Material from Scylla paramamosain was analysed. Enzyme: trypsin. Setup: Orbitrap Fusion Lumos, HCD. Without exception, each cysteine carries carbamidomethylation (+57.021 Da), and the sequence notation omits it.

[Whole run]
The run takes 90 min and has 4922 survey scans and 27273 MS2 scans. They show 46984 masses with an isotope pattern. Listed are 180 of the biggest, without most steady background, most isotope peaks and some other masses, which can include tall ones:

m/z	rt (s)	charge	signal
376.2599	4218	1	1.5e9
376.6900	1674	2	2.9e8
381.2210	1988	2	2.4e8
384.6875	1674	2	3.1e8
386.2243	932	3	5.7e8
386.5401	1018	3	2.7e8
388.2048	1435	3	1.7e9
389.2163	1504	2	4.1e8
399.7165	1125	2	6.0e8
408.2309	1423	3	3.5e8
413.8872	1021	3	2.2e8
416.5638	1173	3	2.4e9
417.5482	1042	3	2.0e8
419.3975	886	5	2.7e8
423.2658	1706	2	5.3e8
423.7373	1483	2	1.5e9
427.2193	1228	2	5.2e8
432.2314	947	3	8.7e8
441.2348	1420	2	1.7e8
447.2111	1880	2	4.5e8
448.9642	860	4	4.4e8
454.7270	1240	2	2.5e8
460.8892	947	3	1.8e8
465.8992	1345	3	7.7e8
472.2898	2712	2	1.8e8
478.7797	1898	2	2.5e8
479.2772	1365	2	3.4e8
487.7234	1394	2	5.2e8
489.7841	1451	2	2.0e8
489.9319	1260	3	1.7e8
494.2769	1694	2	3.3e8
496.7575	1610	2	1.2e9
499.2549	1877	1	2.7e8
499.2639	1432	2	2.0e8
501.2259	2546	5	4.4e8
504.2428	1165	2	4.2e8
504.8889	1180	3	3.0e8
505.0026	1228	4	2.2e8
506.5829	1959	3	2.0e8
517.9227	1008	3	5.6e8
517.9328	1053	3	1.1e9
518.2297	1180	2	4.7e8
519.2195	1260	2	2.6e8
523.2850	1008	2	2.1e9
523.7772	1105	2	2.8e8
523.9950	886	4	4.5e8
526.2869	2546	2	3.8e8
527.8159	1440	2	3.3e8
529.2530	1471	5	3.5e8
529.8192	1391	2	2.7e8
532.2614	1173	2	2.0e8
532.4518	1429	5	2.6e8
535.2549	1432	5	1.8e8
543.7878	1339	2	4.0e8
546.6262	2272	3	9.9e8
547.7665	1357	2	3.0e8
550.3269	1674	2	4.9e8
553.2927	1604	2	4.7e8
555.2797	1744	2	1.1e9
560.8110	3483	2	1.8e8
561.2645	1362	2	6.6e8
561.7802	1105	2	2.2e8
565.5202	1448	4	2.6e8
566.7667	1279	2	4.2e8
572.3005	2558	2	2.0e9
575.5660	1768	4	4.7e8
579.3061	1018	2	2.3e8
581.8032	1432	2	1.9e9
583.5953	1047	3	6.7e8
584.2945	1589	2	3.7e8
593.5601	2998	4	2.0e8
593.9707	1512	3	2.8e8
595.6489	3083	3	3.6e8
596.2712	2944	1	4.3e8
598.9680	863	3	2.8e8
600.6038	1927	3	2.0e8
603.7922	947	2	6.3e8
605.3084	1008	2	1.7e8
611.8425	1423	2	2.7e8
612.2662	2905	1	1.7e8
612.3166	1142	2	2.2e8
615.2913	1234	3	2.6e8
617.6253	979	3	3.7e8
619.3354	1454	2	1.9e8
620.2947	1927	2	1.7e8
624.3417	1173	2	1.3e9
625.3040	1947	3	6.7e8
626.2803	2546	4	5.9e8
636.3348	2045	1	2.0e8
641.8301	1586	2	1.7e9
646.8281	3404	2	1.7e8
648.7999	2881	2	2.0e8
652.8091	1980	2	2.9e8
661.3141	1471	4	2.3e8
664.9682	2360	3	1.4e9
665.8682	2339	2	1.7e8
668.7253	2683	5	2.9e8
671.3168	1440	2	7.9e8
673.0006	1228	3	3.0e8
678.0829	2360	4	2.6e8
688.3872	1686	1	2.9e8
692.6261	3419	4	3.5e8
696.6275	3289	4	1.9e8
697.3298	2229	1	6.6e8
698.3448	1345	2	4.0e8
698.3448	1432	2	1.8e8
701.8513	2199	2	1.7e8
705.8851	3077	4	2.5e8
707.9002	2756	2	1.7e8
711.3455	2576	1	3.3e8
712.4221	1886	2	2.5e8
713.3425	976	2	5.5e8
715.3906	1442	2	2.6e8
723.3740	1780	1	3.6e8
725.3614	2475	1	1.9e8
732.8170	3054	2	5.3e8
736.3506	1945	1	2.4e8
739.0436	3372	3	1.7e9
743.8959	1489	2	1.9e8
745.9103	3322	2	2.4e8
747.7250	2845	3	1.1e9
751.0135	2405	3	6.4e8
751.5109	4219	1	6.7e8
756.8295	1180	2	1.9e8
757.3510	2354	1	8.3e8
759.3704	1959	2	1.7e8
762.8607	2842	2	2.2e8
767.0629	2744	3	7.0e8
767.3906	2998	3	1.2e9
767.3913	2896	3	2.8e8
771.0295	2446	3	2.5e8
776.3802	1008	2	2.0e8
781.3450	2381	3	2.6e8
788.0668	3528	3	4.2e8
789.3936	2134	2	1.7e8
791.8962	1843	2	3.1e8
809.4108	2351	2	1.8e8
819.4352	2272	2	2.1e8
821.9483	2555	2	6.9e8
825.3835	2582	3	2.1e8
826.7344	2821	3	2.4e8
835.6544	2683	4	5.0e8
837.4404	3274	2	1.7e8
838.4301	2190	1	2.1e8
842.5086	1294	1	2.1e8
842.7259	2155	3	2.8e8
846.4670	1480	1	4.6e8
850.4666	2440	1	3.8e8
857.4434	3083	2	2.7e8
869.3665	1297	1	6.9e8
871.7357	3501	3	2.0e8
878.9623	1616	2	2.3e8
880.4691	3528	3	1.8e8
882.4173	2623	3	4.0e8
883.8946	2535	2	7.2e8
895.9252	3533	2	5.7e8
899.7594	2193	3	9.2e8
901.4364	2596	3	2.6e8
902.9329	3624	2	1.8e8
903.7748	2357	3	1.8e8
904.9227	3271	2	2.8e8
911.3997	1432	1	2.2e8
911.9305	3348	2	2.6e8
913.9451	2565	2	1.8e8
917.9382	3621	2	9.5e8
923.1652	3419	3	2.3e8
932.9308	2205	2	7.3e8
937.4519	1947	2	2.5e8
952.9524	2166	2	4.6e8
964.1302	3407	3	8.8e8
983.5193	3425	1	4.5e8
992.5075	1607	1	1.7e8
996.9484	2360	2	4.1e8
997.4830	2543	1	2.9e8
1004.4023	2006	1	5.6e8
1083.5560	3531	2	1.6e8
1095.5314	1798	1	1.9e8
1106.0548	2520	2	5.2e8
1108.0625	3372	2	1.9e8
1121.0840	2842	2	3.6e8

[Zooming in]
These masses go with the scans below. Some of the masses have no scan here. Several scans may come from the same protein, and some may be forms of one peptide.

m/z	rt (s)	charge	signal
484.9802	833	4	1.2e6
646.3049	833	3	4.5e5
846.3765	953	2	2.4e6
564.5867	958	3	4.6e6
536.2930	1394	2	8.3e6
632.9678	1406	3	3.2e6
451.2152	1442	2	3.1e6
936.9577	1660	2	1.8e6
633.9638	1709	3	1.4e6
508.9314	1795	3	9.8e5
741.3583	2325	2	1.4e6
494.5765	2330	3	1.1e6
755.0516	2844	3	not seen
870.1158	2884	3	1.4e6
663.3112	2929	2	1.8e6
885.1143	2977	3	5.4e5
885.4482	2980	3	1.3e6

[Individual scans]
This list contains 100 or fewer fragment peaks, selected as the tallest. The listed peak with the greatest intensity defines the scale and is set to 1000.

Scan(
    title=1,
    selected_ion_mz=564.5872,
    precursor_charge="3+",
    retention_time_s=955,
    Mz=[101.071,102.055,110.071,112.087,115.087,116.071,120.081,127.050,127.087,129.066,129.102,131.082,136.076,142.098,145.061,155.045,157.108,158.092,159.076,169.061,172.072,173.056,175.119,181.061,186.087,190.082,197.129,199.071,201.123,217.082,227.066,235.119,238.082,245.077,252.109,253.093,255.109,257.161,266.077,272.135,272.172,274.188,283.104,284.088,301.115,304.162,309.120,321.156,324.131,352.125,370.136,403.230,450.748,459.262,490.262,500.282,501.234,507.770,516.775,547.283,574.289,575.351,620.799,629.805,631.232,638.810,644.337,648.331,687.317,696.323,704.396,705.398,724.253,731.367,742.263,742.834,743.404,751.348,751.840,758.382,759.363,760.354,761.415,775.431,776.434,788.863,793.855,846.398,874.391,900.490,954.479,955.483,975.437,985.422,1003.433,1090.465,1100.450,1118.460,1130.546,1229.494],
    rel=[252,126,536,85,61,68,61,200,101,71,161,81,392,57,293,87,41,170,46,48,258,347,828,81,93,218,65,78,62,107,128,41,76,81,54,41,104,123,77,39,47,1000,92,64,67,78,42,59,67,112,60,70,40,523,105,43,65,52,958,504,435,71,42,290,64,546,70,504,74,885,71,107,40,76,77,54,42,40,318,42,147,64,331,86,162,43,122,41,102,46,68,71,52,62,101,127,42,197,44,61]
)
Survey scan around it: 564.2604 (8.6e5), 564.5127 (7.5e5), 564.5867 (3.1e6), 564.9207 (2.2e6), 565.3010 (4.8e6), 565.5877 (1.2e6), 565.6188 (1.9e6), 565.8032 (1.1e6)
Fragment ions: 175.119 y1, 274.188 y2, 403.230 y3, 490.262 y4, 547.283 y5, 648.331 y6, 761.415 y7, 459.262 y8++, 516.775 y9++, 574.289 y10++, 638.810 y11++, 696.323 y12++, 760.354 y13++, 788.863 y14++, 173.056 b2, 301.115 b3, 157.108 y1-H2O, 158.092 y1-NH3, 257.161 y2-NH3, 743.404 y7-H2O, 900.490 y8-NH3, 450.748 y8-NH3++, 507.770 y9-H2O++, 1130.546 y10-NH3, 629.805 y11-H2O++, 687.317 y12-H2O++, 751.348 y13-H2O++, 751.840 y13-NH3++, 155.045 b2-H2O, 283.104 b3-H2O, 284.088 b3-NH3, 145.061 a2, 131.082 int TG-CO, 159.076 int TG, 186.087 int GQ, 199.071 int SE-H2O, 217.082 int SE, 227.066 int DE-H2O, 245.077 int DE, 272.135 int DR, 101.071 imm. Q, 102.055 imm. E, 112.087 imm. R-NH3
Peptide: DGQDEDDRLTGSEVR, 99%
Protein: Collagen IV NC1 domain-containing protein (O3P69_006573, A0AAW0U358)

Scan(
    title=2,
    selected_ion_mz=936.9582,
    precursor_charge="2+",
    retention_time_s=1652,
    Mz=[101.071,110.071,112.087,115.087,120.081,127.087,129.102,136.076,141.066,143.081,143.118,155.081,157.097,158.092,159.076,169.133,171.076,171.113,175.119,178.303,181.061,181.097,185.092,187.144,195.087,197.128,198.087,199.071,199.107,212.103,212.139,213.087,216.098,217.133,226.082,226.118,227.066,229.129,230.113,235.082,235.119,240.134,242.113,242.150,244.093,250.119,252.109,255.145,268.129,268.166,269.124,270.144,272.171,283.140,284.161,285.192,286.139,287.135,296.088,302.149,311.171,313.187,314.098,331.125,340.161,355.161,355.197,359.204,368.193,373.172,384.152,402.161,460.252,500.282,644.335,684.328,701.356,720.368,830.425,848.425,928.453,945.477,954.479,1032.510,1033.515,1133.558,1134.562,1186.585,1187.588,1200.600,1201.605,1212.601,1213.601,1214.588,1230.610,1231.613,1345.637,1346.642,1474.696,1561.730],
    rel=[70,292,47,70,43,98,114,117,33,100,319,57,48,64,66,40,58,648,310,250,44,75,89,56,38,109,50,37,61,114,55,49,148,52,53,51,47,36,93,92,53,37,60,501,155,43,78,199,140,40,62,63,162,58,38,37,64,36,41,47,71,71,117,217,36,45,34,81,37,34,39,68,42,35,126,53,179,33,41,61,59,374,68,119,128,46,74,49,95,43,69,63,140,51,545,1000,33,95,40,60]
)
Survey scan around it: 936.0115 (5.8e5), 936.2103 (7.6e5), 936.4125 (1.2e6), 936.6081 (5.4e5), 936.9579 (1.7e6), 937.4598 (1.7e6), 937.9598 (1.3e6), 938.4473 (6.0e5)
Fragment ions: 175.119 y1, 272.171 y2, 359.204 y3, 460.252 y4, 644.335 y6, 701.356 y7, 848.425 y8, 945.477 y9, 1032.510 y10, 1133.558 y11, 1230.610 y12, 1345.637 y13, 171.113 b2, 242.150 b3, 313.187 b4, 158.092 y1-NH3, 255.145 y2-NH3, 684.328 y7-NH3, 1212.601 y12-H2O, 143.118 a2, 285.192 a4, 115.087 int AA-CO, 127.087 int GP-CO, 141.066 int AS-H2O, 143.081 int AA, 155.081 int GP, 157.097 int SP-CO, 159.076 int AS, 181.097 int PT-H2O, 185.092 int SP, 198.087 int SQ-H2O, 199.107 int PT, 212.103 int AAS-H2O, 213.087 int DP, 216.098 int SQ, 230.113 int AAS, 242.113 int GPS, 244.093 int QD, 268.129 int PTS-H2O, 269.124 int ASQ-H2O, 286.139 int PTS, 287.135 int ASQ, 302.149 int PFG, 331.125 int SQD, 373.172 int PSTS, 402.161 int ASQD, 101.071 imm. Q, 112.087 imm. R-NH3, 120.081 imm. F, 1033.515 y10 iso1
Peptide: AVAASQDPTSPFGPSTSPR, 99%
Protein: Uncharacterized protein (O3P69_006101, A0AAW0U781)

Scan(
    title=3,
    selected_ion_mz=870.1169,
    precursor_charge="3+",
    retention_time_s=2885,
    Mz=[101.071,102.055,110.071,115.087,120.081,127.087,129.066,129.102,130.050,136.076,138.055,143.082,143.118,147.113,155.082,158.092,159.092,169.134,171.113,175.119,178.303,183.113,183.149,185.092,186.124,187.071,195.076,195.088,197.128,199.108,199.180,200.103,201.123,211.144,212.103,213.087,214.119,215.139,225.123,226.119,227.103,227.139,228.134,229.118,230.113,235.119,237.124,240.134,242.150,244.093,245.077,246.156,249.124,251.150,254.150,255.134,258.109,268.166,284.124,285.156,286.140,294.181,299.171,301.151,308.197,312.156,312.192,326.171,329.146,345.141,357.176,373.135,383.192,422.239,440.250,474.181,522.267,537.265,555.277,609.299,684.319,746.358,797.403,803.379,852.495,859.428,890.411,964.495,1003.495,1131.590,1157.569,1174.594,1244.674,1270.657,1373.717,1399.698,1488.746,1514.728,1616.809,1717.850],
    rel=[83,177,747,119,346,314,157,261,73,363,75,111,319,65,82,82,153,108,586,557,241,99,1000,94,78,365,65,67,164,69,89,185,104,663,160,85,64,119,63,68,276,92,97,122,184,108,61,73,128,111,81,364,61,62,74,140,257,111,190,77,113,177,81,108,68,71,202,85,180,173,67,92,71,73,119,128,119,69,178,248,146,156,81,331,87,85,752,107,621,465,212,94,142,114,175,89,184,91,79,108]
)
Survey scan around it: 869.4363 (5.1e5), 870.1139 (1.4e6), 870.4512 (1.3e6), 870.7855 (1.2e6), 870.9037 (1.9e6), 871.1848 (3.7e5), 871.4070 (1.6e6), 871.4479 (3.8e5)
Fragment ions: 175.119 y1, 246.156 y2, 522.267 y4, 609.299 y5, 746.358 y6, 803.379 y7, 890.411 y8, 1003.495 y9, 1131.590 y10, 1244.674 y11, 1373.717 y12, 1488.746 y13, 1616.809 y14, 1717.850 y15, 859.428 y15++, 964.495 y17++, 143.082 b1, 214.119 b2, 285.156 b3, 158.092 y1-NH3, 115.087 a1, 186.124 a2, 200.103 int AAG, 258.109 int AGE, 284.124 int GEP, 294.181 int PLT-H2O, 308.197 int PLP, 312.192 int PLT, 329.146 int AAGE, 345.141 int TQD, 373.135 int QDE, 440.250 int PLTQ, 474.181 int TQDE, 555.277 int PLTQD, 684.319 int PLTQDE, 101.071 imm. Q, 102.055 imm. E, 110.071 imm. H, 120.081 imm. F
Peptide: [Carbamyl]-VAAGEPLPLTQDEIKLSGHSFEAR, 40%
Protein: Uncharacterized protein (O3P69_006101, A0AAW0U781), if the peptide is right

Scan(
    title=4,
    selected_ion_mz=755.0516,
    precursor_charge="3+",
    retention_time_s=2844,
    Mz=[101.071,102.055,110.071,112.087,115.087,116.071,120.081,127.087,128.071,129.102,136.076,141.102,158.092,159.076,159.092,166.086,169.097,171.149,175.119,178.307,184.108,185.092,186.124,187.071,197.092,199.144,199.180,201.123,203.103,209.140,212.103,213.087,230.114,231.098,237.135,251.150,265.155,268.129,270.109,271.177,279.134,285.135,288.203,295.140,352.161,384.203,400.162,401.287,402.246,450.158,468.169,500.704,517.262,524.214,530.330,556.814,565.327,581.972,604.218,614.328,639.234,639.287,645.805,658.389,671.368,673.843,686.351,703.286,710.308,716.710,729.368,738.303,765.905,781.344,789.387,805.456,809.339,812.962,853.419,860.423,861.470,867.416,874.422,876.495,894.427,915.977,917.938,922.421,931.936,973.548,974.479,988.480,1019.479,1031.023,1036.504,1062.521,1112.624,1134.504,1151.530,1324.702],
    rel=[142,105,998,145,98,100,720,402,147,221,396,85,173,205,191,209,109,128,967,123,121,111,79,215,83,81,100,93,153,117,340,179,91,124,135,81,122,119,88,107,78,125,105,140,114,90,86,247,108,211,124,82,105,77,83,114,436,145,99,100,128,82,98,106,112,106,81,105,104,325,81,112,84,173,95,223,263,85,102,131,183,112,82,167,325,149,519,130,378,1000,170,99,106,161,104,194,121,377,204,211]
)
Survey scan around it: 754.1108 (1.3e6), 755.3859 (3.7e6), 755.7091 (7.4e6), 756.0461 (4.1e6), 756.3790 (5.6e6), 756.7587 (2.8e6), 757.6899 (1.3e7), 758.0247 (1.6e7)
Fragment ions: 175.119 y1, 288.203 y2, 402.246 y3, 1031.023 y16++, 203.103 b2, 988.480 b16++, 158.092 y1-NH3, 271.177 y2-NH3, 185.092 b2-H2O, 1036.504 b17-NH3++, 101.071 imm. Q, 102.055 imm. E, 112.087 imm. R-NH3, 136.076 imm. Y
Peptide: TTQQYANEERLIREENLR, 60%
Protein: Coiled-coil domain-containing protein 6 (O3P69_013354, A0AAW0U1Q9), if the peptide is right

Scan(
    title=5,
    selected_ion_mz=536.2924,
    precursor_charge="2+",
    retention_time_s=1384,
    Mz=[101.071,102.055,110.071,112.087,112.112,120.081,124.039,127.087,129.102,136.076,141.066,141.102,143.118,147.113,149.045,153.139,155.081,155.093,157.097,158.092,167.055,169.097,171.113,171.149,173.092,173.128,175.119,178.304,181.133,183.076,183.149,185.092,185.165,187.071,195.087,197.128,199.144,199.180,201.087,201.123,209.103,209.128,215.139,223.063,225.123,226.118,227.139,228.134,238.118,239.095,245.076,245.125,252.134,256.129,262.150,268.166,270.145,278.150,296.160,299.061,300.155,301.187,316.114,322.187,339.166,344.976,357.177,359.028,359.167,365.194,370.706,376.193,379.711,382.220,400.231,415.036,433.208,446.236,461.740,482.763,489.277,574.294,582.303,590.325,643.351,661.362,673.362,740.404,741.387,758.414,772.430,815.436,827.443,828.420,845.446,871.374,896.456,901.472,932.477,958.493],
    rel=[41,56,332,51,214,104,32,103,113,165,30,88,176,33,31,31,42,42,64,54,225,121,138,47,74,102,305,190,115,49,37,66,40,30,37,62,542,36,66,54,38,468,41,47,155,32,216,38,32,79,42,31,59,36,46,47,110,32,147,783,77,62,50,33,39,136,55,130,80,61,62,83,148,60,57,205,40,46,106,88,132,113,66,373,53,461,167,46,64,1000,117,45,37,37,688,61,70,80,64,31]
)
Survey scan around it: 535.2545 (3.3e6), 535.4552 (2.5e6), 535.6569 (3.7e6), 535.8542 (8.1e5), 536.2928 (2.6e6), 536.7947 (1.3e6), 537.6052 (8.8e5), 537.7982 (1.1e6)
Fragment ions: 175.119 y1, 446.236 y4, 574.294 y5, 673.362 y6, 772.430 y7, 901.472 y8, 171.113 b2, 300.155 b3, 158.092 y1-NH3, 143.118 a2, 101.071 imm. Q, 102.055 imm. E, 112.087 imm. R-NH3
Peptide: GLEVVQEAAR, 90%
Protein: Uncharacterized protein (O3P69_004628, A0AAW0UEG9)

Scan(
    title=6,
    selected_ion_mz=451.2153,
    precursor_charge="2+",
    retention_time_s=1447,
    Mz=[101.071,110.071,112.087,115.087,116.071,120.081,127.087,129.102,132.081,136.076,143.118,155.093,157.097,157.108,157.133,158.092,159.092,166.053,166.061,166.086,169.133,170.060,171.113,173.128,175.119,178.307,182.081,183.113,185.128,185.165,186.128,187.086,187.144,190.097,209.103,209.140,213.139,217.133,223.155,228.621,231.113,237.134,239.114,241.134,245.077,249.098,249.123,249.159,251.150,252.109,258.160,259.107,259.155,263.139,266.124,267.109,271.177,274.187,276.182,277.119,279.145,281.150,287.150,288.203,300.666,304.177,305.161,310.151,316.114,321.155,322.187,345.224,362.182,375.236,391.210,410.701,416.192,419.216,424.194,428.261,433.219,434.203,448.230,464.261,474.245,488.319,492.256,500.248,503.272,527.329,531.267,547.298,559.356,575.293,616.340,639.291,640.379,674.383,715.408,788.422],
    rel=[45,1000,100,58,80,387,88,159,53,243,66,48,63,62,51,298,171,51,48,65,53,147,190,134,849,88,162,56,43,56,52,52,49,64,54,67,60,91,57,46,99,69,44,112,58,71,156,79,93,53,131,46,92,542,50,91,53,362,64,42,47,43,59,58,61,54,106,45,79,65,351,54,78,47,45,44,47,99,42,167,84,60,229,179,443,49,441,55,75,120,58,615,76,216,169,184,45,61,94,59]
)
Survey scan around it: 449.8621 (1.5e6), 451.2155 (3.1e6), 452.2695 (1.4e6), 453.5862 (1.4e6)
Fragment ions: 166.086 y1, 263.139 y2, 304.177 b2, 391.210 b3, 492.256 b4, 639.291 b5, 287.150 b2-NH3, 474.245 b4-H2O, 575.293 b5-CH4SO, 276.182 a2, 464.261 a4, 419.216 precursor-CH4SO++, 112.087 imm. R-NH3, 120.081 imm. F
Peptide: RFSTM[Oxidation]PF, 98%
Protein: Collagen IV NC1 domain-containing protein (O3P69_006573, A0AAW0U358)

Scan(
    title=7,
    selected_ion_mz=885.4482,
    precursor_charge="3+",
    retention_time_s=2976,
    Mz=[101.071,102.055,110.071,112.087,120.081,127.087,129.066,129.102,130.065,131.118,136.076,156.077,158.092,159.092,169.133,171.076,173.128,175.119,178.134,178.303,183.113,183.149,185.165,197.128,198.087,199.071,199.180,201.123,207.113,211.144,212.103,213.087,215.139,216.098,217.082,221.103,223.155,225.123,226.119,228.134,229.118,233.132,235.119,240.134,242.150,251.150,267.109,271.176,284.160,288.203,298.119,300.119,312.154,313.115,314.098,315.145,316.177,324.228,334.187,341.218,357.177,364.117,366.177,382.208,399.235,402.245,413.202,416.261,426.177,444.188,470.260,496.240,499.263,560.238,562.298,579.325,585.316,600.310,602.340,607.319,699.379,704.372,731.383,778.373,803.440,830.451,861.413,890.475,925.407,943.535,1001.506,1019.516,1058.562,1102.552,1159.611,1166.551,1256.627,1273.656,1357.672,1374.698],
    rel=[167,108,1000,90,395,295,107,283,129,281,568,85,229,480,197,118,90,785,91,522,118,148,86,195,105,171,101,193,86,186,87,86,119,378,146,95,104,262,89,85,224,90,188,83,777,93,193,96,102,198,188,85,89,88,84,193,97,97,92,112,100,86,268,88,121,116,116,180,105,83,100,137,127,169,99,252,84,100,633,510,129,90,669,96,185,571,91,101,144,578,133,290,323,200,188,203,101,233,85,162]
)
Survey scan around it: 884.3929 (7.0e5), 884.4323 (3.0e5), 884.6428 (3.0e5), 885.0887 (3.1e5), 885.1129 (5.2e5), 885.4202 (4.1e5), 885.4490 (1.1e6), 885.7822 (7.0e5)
Fragment ions: 175.119 y1, 288.203 y2, 416.261 y3, 602.340 y4, 731.383 y5, 830.451 y6, 943.535 y7, 1058.562 y8, 1159.611 y9, 1273.656 y10, 1374.698 y11, 242.150 b2, 341.218 b3, 470.260 b4, 607.319 b5, 704.372 b6, 803.440 b7, 890.475 b8, 1019.516 b9, 1166.551 b10, 158.092 y1-NH3, 271.176 y2-NH3, 399.235 y3-NH3, 585.316 y4-NH3, 1256.627 y10-NH3, 1357.672 y11-NH3, 225.123 b2-NH3, 1001.506 b9-H2O, 1102.552 b10-CH4SO, 579.325 a5, 169.133 int PV-CO, 197.128 int PV, 198.087 int TN-H2O, 199.071 int SE-H2O, 201.123 int VE-CO, 215.139 int IT, 216.098 int TN, 217.082 int SE, 228.134 int QV, 229.118 int VE, 235.119 int HP, 267.109 int EH, 284.160 int PVS, 315.145 int WQ, 334.187 int HPV, 357.177 int QVE, 364.117 int SEM[Oxidation], 366.177 int VEH, 413.202 int PVSE, 426.177 int EWQ-H2O, 444.188 int EWQ, 560.238 int PVSEM[Oxidation], 101.071 imm. Q, 102.055 imm. E, 110.071 imm. H, 112.087 imm. R-NH3, 159.092 imm. W
Peptide: LQVEHPVSEM[Oxidation]ITNTDLVEWQLR selected as M+1, 99%
Protein: Uncharacterized protein (O3P69_006101, A0AAW0U781)

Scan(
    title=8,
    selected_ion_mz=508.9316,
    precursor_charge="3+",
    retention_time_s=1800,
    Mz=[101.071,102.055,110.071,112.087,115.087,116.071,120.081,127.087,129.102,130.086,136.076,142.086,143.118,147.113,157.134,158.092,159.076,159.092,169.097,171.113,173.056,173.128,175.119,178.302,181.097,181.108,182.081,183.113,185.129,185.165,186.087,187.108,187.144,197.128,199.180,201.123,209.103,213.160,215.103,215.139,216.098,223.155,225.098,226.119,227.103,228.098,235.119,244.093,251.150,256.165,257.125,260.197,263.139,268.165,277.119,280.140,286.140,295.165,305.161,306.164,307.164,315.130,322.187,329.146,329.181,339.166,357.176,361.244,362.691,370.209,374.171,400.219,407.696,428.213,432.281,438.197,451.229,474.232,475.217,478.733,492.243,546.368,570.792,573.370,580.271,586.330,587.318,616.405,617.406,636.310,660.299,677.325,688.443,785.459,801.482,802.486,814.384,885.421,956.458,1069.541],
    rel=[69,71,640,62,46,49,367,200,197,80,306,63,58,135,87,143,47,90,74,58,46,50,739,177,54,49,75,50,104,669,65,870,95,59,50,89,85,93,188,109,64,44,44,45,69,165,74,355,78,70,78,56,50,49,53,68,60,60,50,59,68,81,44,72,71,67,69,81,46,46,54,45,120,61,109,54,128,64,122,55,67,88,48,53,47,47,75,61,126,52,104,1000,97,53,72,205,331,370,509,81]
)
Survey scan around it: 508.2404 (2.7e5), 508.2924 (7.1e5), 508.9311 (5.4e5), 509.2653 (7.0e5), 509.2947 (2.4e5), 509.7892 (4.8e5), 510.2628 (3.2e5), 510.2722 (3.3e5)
Fragment ions: 175.119 y1, 451.229 y3, 226.119 y3++, 580.271 y4, 677.325 y5, 339.166 y5++, 814.384 y6, 407.696 y6++, 885.421 y7, 956.458 y8, 478.733 y8++, 1069.541 y9, 570.792 y10++, 213.160 b2, 158.092 y1-NH3, 660.299 y5-NH3, 185.165 a2, 143.118 int IG-CO, 157.134 int AL-CO, 171.113 int IG, 173.056 int GD, 181.108 int AH-CO, 185.129 int AL, 209.103 int AH, 227.103 int PE, 235.119 int HP, 244.093 int GDA, 256.165 int ALA, 277.119 int EF, 280.140 int AAH, 286.140 int IGD, 357.176 int IGDA, 374.171 int PEF, 102.055 imm. E, 110.071 imm. H, 112.087 imm. R-NH3, 120.081 imm. F
Peptide: VIGDALAAHPEFER, 99%
Protein: Ran-GTPase activating protein 1 C-terminal domain-containing protein (O3P69_006816, A0AAW0U4B0)

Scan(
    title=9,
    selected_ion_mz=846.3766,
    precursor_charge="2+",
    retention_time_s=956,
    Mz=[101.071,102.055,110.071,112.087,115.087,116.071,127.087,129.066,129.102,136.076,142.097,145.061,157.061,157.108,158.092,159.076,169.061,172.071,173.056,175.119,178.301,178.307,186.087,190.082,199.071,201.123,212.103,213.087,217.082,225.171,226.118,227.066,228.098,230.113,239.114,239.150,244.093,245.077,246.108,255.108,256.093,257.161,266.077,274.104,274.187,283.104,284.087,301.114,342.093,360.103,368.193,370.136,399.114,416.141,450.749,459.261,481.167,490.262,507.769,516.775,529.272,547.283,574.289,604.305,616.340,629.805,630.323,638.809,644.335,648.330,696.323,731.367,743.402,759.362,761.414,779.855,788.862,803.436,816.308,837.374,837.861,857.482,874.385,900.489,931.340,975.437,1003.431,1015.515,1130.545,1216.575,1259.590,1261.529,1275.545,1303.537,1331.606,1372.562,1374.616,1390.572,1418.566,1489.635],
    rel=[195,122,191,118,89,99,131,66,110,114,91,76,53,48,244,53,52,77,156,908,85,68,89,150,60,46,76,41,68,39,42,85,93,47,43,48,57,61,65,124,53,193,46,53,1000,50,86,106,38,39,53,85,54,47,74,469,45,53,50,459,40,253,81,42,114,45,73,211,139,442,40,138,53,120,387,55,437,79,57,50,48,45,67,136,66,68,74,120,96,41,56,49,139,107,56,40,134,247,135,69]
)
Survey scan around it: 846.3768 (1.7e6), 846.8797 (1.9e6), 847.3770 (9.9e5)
Same neutral mass as scan 1, at another charge and at about the same time. Recurring here: that scan's y6, y7, y8++, y9++, y10++, y11++, y12++ and y14++.
Fragment ions: 175.119 y1, 274.187 y2, 490.262 y4, 547.283 y5, 648.330 y6, 761.414 y7, 459.261 y8++, 516.775 y9++, 574.289 y10++, 638.809 y11++, 696.323 y12++, 788.862 y14++, 173.056 b2, 301.114 b3, 416.141 b4, 931.340 b8, 1418.566 b13, 157.108 y1-H2O, 158.092 y1-NH3, 257.161 y2-NH3, 529.272 y5-H2O, 630.323 y6-H2O, 743.402 y7-H2O, 900.489 y8-NH3, 450.749 y8-NH3++, 1015.515 y9-NH3, 507.769 y9-H2O++, 1130.545 y10-NH3, 1259.590 y11-NH3, 629.805 y11-H2O++, 1374.616 y12-NH3, 779.855 y14-H2O++, 283.104 b3-H2O, 284.087 b3-NH3, 399.114 b4-NH3, 145.061 a2, 1390.572 a13, 837.374 precursor-H2O++, 837.861 precursor-NH3++, 159.076 int TG, 186.087 int GQ, 199.071 int SE-H2O, 217.082 int SE, 227.066 int DE-H2O, 228.098 int TGS-H2O, 244.093 int QD, 245.077 int DE, 246.108 int TGS, 256.093 int GSE-H2O, 274.104 int GSE, 342.093 int DED-H2O, 360.103 int DED, 101.071 imm. Q, 102.055 imm. E, 112.087 imm. R-NH3
Peptide: DGQDEDDRLTGSEVR, 99%
Protein: Collagen IV NC1 domain-containing protein (O3P69_006573, A0AAW0U358)

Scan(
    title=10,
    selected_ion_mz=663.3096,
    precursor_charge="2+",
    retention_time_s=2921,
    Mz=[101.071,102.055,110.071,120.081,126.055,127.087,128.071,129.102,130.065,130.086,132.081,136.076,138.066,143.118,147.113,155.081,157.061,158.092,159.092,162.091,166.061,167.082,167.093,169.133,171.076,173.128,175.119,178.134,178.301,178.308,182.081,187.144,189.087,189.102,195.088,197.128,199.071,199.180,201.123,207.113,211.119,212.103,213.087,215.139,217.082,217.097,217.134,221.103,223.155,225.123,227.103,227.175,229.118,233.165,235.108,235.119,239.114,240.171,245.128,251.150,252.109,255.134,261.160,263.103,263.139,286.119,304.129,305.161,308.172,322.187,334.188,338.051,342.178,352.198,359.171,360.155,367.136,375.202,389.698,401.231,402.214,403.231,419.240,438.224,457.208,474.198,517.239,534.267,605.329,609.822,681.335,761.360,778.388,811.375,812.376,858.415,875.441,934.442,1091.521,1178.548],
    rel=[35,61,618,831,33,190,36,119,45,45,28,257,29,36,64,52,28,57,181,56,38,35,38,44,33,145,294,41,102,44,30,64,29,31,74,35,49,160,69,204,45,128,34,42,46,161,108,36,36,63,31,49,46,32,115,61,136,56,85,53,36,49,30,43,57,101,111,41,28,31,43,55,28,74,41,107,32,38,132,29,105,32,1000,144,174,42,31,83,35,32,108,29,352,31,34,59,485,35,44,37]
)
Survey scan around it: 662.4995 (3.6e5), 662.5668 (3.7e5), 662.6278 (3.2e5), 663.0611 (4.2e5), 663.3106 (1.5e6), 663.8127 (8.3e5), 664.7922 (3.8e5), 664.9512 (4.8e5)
Fragment ions: 175.119 y1, 322.187 y2, 419.240 y3, 534.267 y4, 681.335 y5, 778.388 y6, 389.698 y6++, 875.441 y7, 438.224 y7++, 1091.521 y9, 1178.548 y10, 235.108 b2, 158.092 y1-NH3, 305.161 y2-NH3, 401.231 y3-H2O, 402.214 y3-NH3, 517.239 y4-NH3, 761.360 y6-NH3, 858.415 y7-NH3, 217.097 b2-H2O, 304.129 b3-H2O, 207.113 a2, 189.087 int SE-CO, 199.071 int SE-H2O, 213.087 int DP, 217.082 int SE, 217.134 int PF-CO, 227.103 int EP, 245.128 int PF, 263.103 int FD, 342.178 int PPF, 360.155 int PFD, 457.208 int PPFD, 102.055 imm. E, 120.081 imm. F
Peptide: FSSEPPFDPFR, 99%
Protein: K Homology domain-containing protein (O3P69_020078, A0AAW0TJN1)

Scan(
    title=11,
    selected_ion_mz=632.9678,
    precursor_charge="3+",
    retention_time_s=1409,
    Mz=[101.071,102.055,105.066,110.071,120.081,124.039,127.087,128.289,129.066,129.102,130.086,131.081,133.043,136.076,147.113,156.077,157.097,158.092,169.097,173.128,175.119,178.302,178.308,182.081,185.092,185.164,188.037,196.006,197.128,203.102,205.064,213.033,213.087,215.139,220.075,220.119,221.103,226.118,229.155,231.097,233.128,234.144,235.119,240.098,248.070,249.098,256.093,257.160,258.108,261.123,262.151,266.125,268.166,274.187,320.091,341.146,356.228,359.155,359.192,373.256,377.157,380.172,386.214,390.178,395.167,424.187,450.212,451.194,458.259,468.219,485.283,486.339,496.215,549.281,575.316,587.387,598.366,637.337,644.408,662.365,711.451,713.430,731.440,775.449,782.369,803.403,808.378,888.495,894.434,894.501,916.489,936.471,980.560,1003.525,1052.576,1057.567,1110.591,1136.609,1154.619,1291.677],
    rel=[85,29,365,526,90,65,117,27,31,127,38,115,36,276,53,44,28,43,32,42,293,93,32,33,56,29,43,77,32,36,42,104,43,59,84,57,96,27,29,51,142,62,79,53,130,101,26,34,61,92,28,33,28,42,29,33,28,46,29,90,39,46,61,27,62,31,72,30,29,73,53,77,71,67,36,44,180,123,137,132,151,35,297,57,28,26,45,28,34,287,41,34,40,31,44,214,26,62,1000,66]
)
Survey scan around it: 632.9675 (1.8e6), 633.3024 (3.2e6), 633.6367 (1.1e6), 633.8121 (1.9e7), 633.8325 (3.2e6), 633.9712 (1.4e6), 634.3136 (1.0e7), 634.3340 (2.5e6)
Fragment ions: 175.119 y1, 274.187 y2, 373.256 y3, 486.339 y4, 587.387 y5, 644.408 y6, 731.440 y7, 894.501 y8, 1057.567 y9, 1154.619 y10, 1291.677 y11, 248.070 b2, 158.092 y1-NH3, 257.160 y2-NH3, 356.228 y3-NH3, 713.430 y7-H2O, 1136.609 y10-H2O, 637.337 y11-H2O++, 220.075 a2, 197.128 int TL-H2O, 203.102 int TE-CO, 213.087 int TE-H2O, 215.139 int TL, 231.097 int TE, 233.128 int PY-CO, 235.119 int HP, 240.098 int EQ-H2O, 258.108 int EQ, 261.123 int PY, 266.125 int QH, 341.146 int TEQ-H2O, 359.155 int TEQ, 359.192 int SGTL, 377.157 int EQH-H2O, 395.167 int EQH, 424.187 int PYY, 496.215 int TEQH, 101.071 imm. Q, 102.055 imm. E, 110.071 imm. H, 133.043 imm. C(cam), 136.076 imm. Y
Peptide: SCTEQHPYYSGTLVVR, 99%
Protein: Collagen IV NC1 domain-containing protein (O3P69_006573, A0AAW0U358)

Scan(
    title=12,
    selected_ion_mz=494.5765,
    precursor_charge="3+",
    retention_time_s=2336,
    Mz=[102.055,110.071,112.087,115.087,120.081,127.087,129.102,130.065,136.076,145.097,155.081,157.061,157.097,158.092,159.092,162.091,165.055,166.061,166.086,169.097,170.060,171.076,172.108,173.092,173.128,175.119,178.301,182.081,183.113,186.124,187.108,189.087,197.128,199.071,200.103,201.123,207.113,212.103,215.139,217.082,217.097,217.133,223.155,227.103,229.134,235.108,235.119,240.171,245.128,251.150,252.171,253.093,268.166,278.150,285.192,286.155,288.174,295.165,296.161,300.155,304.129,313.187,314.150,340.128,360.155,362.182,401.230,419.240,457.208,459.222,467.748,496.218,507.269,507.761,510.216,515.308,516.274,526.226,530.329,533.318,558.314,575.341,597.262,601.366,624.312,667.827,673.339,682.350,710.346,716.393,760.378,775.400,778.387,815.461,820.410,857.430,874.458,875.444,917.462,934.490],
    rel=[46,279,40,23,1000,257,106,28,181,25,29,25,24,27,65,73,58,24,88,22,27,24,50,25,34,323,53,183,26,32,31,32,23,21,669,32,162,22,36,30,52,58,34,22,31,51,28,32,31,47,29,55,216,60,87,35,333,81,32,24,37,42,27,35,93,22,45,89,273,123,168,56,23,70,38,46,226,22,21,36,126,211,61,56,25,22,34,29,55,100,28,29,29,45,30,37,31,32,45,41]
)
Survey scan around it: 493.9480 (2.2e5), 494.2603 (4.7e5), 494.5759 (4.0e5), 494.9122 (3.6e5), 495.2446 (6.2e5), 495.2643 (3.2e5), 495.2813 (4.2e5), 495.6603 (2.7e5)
Against scan 10, the neutral mass is about 156.10 Da heavier. Shared peaks include scan 10's b2 and y1. Moved by the same mass, divided by the ion's charge: that scan's y3 to 575.341 (y4 here), y6 to 934.490 (y7 here), y6++ to 467.748 (y7++ here), y7++ to 516.274 (y8++ here).
Fragment ions: 175.119 y1, 575.341 y4, 288.174 y4++, 934.490 y7, 467.748 y7++, 516.274 y8++, 624.312 y10++, 667.827 y11++, 235.108 b2, 158.092 y1-NH3, 558.314 y4-NH3, 673.339 y5-NH3, 820.410 y6-NH3, 917.462 y7-NH3, 507.269 y8-H2O++, 507.761 y8-NH3++, 217.097 b2-H2O, 304.129 b3-H2O, 207.113 a2, 360.155 int PFD, 401.230 int PFR, 457.208 int PPFD, 760.378 int PFDPFR, 102.055 imm. E, 112.087 imm. R-NH3, 120.081 imm. F
Peptide: FSSEPPFDPFRR, 99%
Protein: K Homology domain-containing protein (O3P69_020078, A0AAW0TJN1)

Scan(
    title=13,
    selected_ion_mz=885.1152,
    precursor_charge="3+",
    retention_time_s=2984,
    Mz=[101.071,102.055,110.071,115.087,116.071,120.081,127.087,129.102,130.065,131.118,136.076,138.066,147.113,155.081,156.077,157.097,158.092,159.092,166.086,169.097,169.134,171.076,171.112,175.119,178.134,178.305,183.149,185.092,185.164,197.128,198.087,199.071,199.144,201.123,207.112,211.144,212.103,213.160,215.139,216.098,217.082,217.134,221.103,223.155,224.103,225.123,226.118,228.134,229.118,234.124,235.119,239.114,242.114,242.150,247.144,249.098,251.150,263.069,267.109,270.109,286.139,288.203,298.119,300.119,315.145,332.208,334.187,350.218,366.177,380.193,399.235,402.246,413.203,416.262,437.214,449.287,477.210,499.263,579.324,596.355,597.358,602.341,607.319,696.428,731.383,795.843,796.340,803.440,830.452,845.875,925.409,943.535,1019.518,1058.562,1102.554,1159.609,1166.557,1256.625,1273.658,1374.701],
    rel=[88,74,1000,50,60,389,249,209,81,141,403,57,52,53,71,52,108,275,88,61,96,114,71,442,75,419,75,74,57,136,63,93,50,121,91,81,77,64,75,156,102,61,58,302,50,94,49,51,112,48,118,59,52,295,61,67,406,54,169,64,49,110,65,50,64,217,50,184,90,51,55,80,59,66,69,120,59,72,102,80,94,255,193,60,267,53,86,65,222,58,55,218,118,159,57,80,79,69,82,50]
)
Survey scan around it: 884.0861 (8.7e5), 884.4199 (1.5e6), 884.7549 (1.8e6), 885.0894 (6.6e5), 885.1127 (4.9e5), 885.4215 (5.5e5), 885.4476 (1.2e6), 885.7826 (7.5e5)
Fragment ions: 175.119 y1, 288.203 y2, 416.262 y3, 602.341 y4, 731.383 y5, 830.452 y6, 943.535 y7, 1058.562 y8, 1159.609 y9, 1273.658 y10, 1374.701 y11, 242.150 b2, 607.319 b5, 803.440 b7, 1019.518 b9, 1166.557 b10, 158.092 y1-NH3, 399.235 y3-NH3, 1256.625 y10-NH3, 225.123 b2-NH3, 1102.554 b10-CH4SO, 579.324 a5, 334.187 int HPV, 366.177 int VEH, 413.203 int PVSE, 101.071 imm. Q, 102.055 imm. E, 110.071 imm. H, 159.092 imm. W
Peptide: LQVEHPVSEM[Oxidation]ITNTDLVEWQLR, 99%
Protein: Uncharacterized protein (O3P69_006101, A0AAW0U781)

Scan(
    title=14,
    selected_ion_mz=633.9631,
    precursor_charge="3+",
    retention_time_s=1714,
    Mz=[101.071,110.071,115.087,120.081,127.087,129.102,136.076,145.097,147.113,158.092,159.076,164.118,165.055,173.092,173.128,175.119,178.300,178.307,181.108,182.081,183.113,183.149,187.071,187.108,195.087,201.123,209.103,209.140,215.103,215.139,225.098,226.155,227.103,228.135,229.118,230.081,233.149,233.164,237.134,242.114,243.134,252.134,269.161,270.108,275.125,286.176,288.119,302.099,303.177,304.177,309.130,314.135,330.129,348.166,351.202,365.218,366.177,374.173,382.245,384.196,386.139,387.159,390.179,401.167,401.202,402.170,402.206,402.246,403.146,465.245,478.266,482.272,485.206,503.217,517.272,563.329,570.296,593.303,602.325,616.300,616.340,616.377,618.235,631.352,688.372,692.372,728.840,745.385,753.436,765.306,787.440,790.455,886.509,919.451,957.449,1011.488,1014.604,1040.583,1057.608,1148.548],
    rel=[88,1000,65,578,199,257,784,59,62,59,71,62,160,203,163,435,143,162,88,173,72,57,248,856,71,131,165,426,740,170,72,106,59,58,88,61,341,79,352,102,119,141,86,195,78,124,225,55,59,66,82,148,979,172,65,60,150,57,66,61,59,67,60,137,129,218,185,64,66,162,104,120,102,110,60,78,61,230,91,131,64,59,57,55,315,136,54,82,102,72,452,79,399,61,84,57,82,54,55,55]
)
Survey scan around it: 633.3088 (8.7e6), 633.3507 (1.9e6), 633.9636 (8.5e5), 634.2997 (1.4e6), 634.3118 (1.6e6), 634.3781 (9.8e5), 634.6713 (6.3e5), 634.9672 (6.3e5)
Fragment ions: 182.081 y1, 237.134 b2, 366.177 b3, 465.245 b4, 593.303 b5, 692.372 b6, 1011.488 b9, 1148.548 b10, 728.840 b13++, 348.166 b3-H2O, 209.140 a2, 309.130 int HGN, 101.071 imm. Q, 110.071 imm. H, 120.081 imm. F, 136.076 imm. Y
Peptide: HVEVQVFGDHHGNYVY, 95%
Protein: Uncharacterized protein (O3P69_006101, A0AAW0U781)

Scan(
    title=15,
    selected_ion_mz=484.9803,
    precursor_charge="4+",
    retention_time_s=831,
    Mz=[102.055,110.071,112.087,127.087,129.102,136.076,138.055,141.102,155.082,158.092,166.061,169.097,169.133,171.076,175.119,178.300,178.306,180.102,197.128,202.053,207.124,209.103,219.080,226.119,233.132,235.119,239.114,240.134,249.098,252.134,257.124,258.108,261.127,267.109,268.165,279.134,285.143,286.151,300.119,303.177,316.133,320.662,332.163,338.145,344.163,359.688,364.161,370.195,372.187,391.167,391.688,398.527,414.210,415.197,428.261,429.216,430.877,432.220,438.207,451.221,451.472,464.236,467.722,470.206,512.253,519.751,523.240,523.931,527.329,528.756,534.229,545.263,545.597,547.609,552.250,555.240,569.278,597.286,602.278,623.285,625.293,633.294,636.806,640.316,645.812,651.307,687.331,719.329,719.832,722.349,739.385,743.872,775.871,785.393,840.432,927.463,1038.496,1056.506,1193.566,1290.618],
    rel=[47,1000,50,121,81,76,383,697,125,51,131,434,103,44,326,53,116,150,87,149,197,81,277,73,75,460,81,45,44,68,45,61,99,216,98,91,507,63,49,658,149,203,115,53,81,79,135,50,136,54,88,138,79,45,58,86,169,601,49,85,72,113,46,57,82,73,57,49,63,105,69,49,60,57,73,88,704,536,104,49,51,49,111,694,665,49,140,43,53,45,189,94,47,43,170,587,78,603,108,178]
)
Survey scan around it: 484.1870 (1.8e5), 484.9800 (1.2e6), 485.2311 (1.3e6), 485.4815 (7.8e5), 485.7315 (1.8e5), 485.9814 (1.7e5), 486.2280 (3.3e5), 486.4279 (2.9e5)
Fragment ions: 175.119 y1, 303.177 y2, 432.220 y3, 569.278 y4, 285.143 y4++, 640.316 y5, 320.662 y5++, 739.385 y6, 370.195 y6++, 840.432 y7, 927.463 y8, 464.236 y8++, 1056.506 y9, 528.756 y9++, 1193.566 y10, 597.286 y10++, 398.527 y10+++, 1290.618 y11, 645.812 y11++, 430.877 y11+++, 719.329 y12++, 775.871 y13++, 169.097 b2, 240.134 b3, 158.092 y1-NH3, 286.151 y2-NH3, 414.210 y3-H2O, 415.197 y3-NH3, 552.250 y4-NH3, 623.285 y5-NH3, 1038.496 y9-H2O, 519.751 y9-H2O++, 636.806 y11-H2O++, 687.331 y12-CH4SO++, 743.872 y13-CH4SO++, 141.102 a2, 207.124 int PH-CO, 209.103 int AH, 219.080 int AM[Oxidation], 233.132 int M[Oxidation]L-CO, 235.119 int PH, 239.114 int HE-CO, 249.098 int HE-H2O, 258.108 int EQ, 261.127 int M[Oxidation]L, 267.109 int HE, 316.133 int PAM[Oxidation], 332.163 int AM[Oxidation]L, 338.145 int AHE, 364.161 int PHE, 429.216 int PAM[Oxidation]L, 651.307 int PHESTV, 102.055 imm. E, 110.071 imm. H, 112.087 imm. R-NH3, 719.832 y12++ iso1
Peptide: APAM[Oxidation]LM[Oxidation]PHESTVAHEQR, 99%
Protein: Cytosolic purine 5'-nucleotidase (O3P69_000927, A0AAW0UV08)

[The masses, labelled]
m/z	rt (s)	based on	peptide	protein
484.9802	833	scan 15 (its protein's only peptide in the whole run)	APAM[Oxidation]LM[Oxidation]PHESTVAHEQR	Cytosolic purine 5'-nucleotidase (A0AAW0UV08) (rests on one peptide)
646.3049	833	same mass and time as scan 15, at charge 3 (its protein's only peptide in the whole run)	APAM[Oxidation]LM[Oxidation]PHESTVAHEQR	Cytosolic purine 5'-nucleotidase (A0AAW0UV08) (rests on one peptide)
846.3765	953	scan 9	DGQDEDDRLTGSEVR	Collagen IV NC1 domain-containing protein (A0AAW0U358)
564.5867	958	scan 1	DGQDEDDRLTGSEVR	Collagen IV NC1 domain-containing protein (A0AAW0U358)
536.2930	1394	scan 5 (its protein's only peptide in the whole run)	GLEVVQEAAR	Uncharacterized protein (A0AAW0UEG9) (rests on one peptide)
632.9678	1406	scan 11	SCTEQHPYYSGTLVVR	Collagen IV NC1 domain-containing protein (A0AAW0U358)
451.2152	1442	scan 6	RFSTM[Oxidation]PF	Collagen IV NC1 domain-containing protein (A0AAW0U358)
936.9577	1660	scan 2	AVAASQDPTSPFGPSTSPR	Uncharacterized protein (A0AAW0U781)
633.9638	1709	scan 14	HVEVQVFGDHHGNYVY	Uncharacterized protein (A0AAW0U781)
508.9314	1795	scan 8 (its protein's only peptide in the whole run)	VIGDALAAHPEFER	Ran-GTPase activating protein 1 C-terminal domain-containing protein (A0AAW0U4B0) (rests on one peptide)
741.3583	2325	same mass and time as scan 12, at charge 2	FSSEPPFDPFRR	K Homology domain-containing protein (A0AAW0TJN1)
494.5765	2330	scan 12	FSSEPPFDPFRR	K Homology domain-containing protein (A0AAW0TJN1)
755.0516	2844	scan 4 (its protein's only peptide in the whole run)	TTQQYANEERLIREENLR (uncertain)	Coiled-coil domain-containing protein 6 (A0AAW0U1Q9), if the peptide is right (rests on one peptide)
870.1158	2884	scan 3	[Carbamyl]-VAAGEPLPLTQDEIKLSGHSFEAR (only a guess)	Uncharacterized protein (A0AAW0U781), if the peptide is right
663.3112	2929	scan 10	FSSEPPFDPFR	K Homology domain-containing protein (A0AAW0TJN1)
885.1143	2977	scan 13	LQVEHPVSEM[Oxidation]ITNTDLVEWQLR	Uncharacterized protein (A0AAW0U781)
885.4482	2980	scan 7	LQVEHPVSEM[Oxidation]ITNTDLVEWQLR selected as M+1	Uncharacterized protein (A0AAW0U781)

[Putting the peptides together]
- Scans 1, 6, 9 and 11: 3 peptides of Collagen IV NC1 domain-containing protein (O3P69_006573, A0AAW0U358). These scans cover residues 190-204, 1971-1986 and 2032-2038 of its 2203 residues.
- Scans 2, 7, 13 and 14: 3 peptides of Uncharacterized protein (O3P69_006101, A0AAW0U781). These scans cover residues 243-258, 328-349 and 475-493 of its 669 residues. Scan 3 may belong here too.
- Scans 10 and 12: 2 peptides of K Homology domain-containing protein (O3P69_020078, A0AAW0TJN1). These scans cover residues 440-451 of its 579 residues.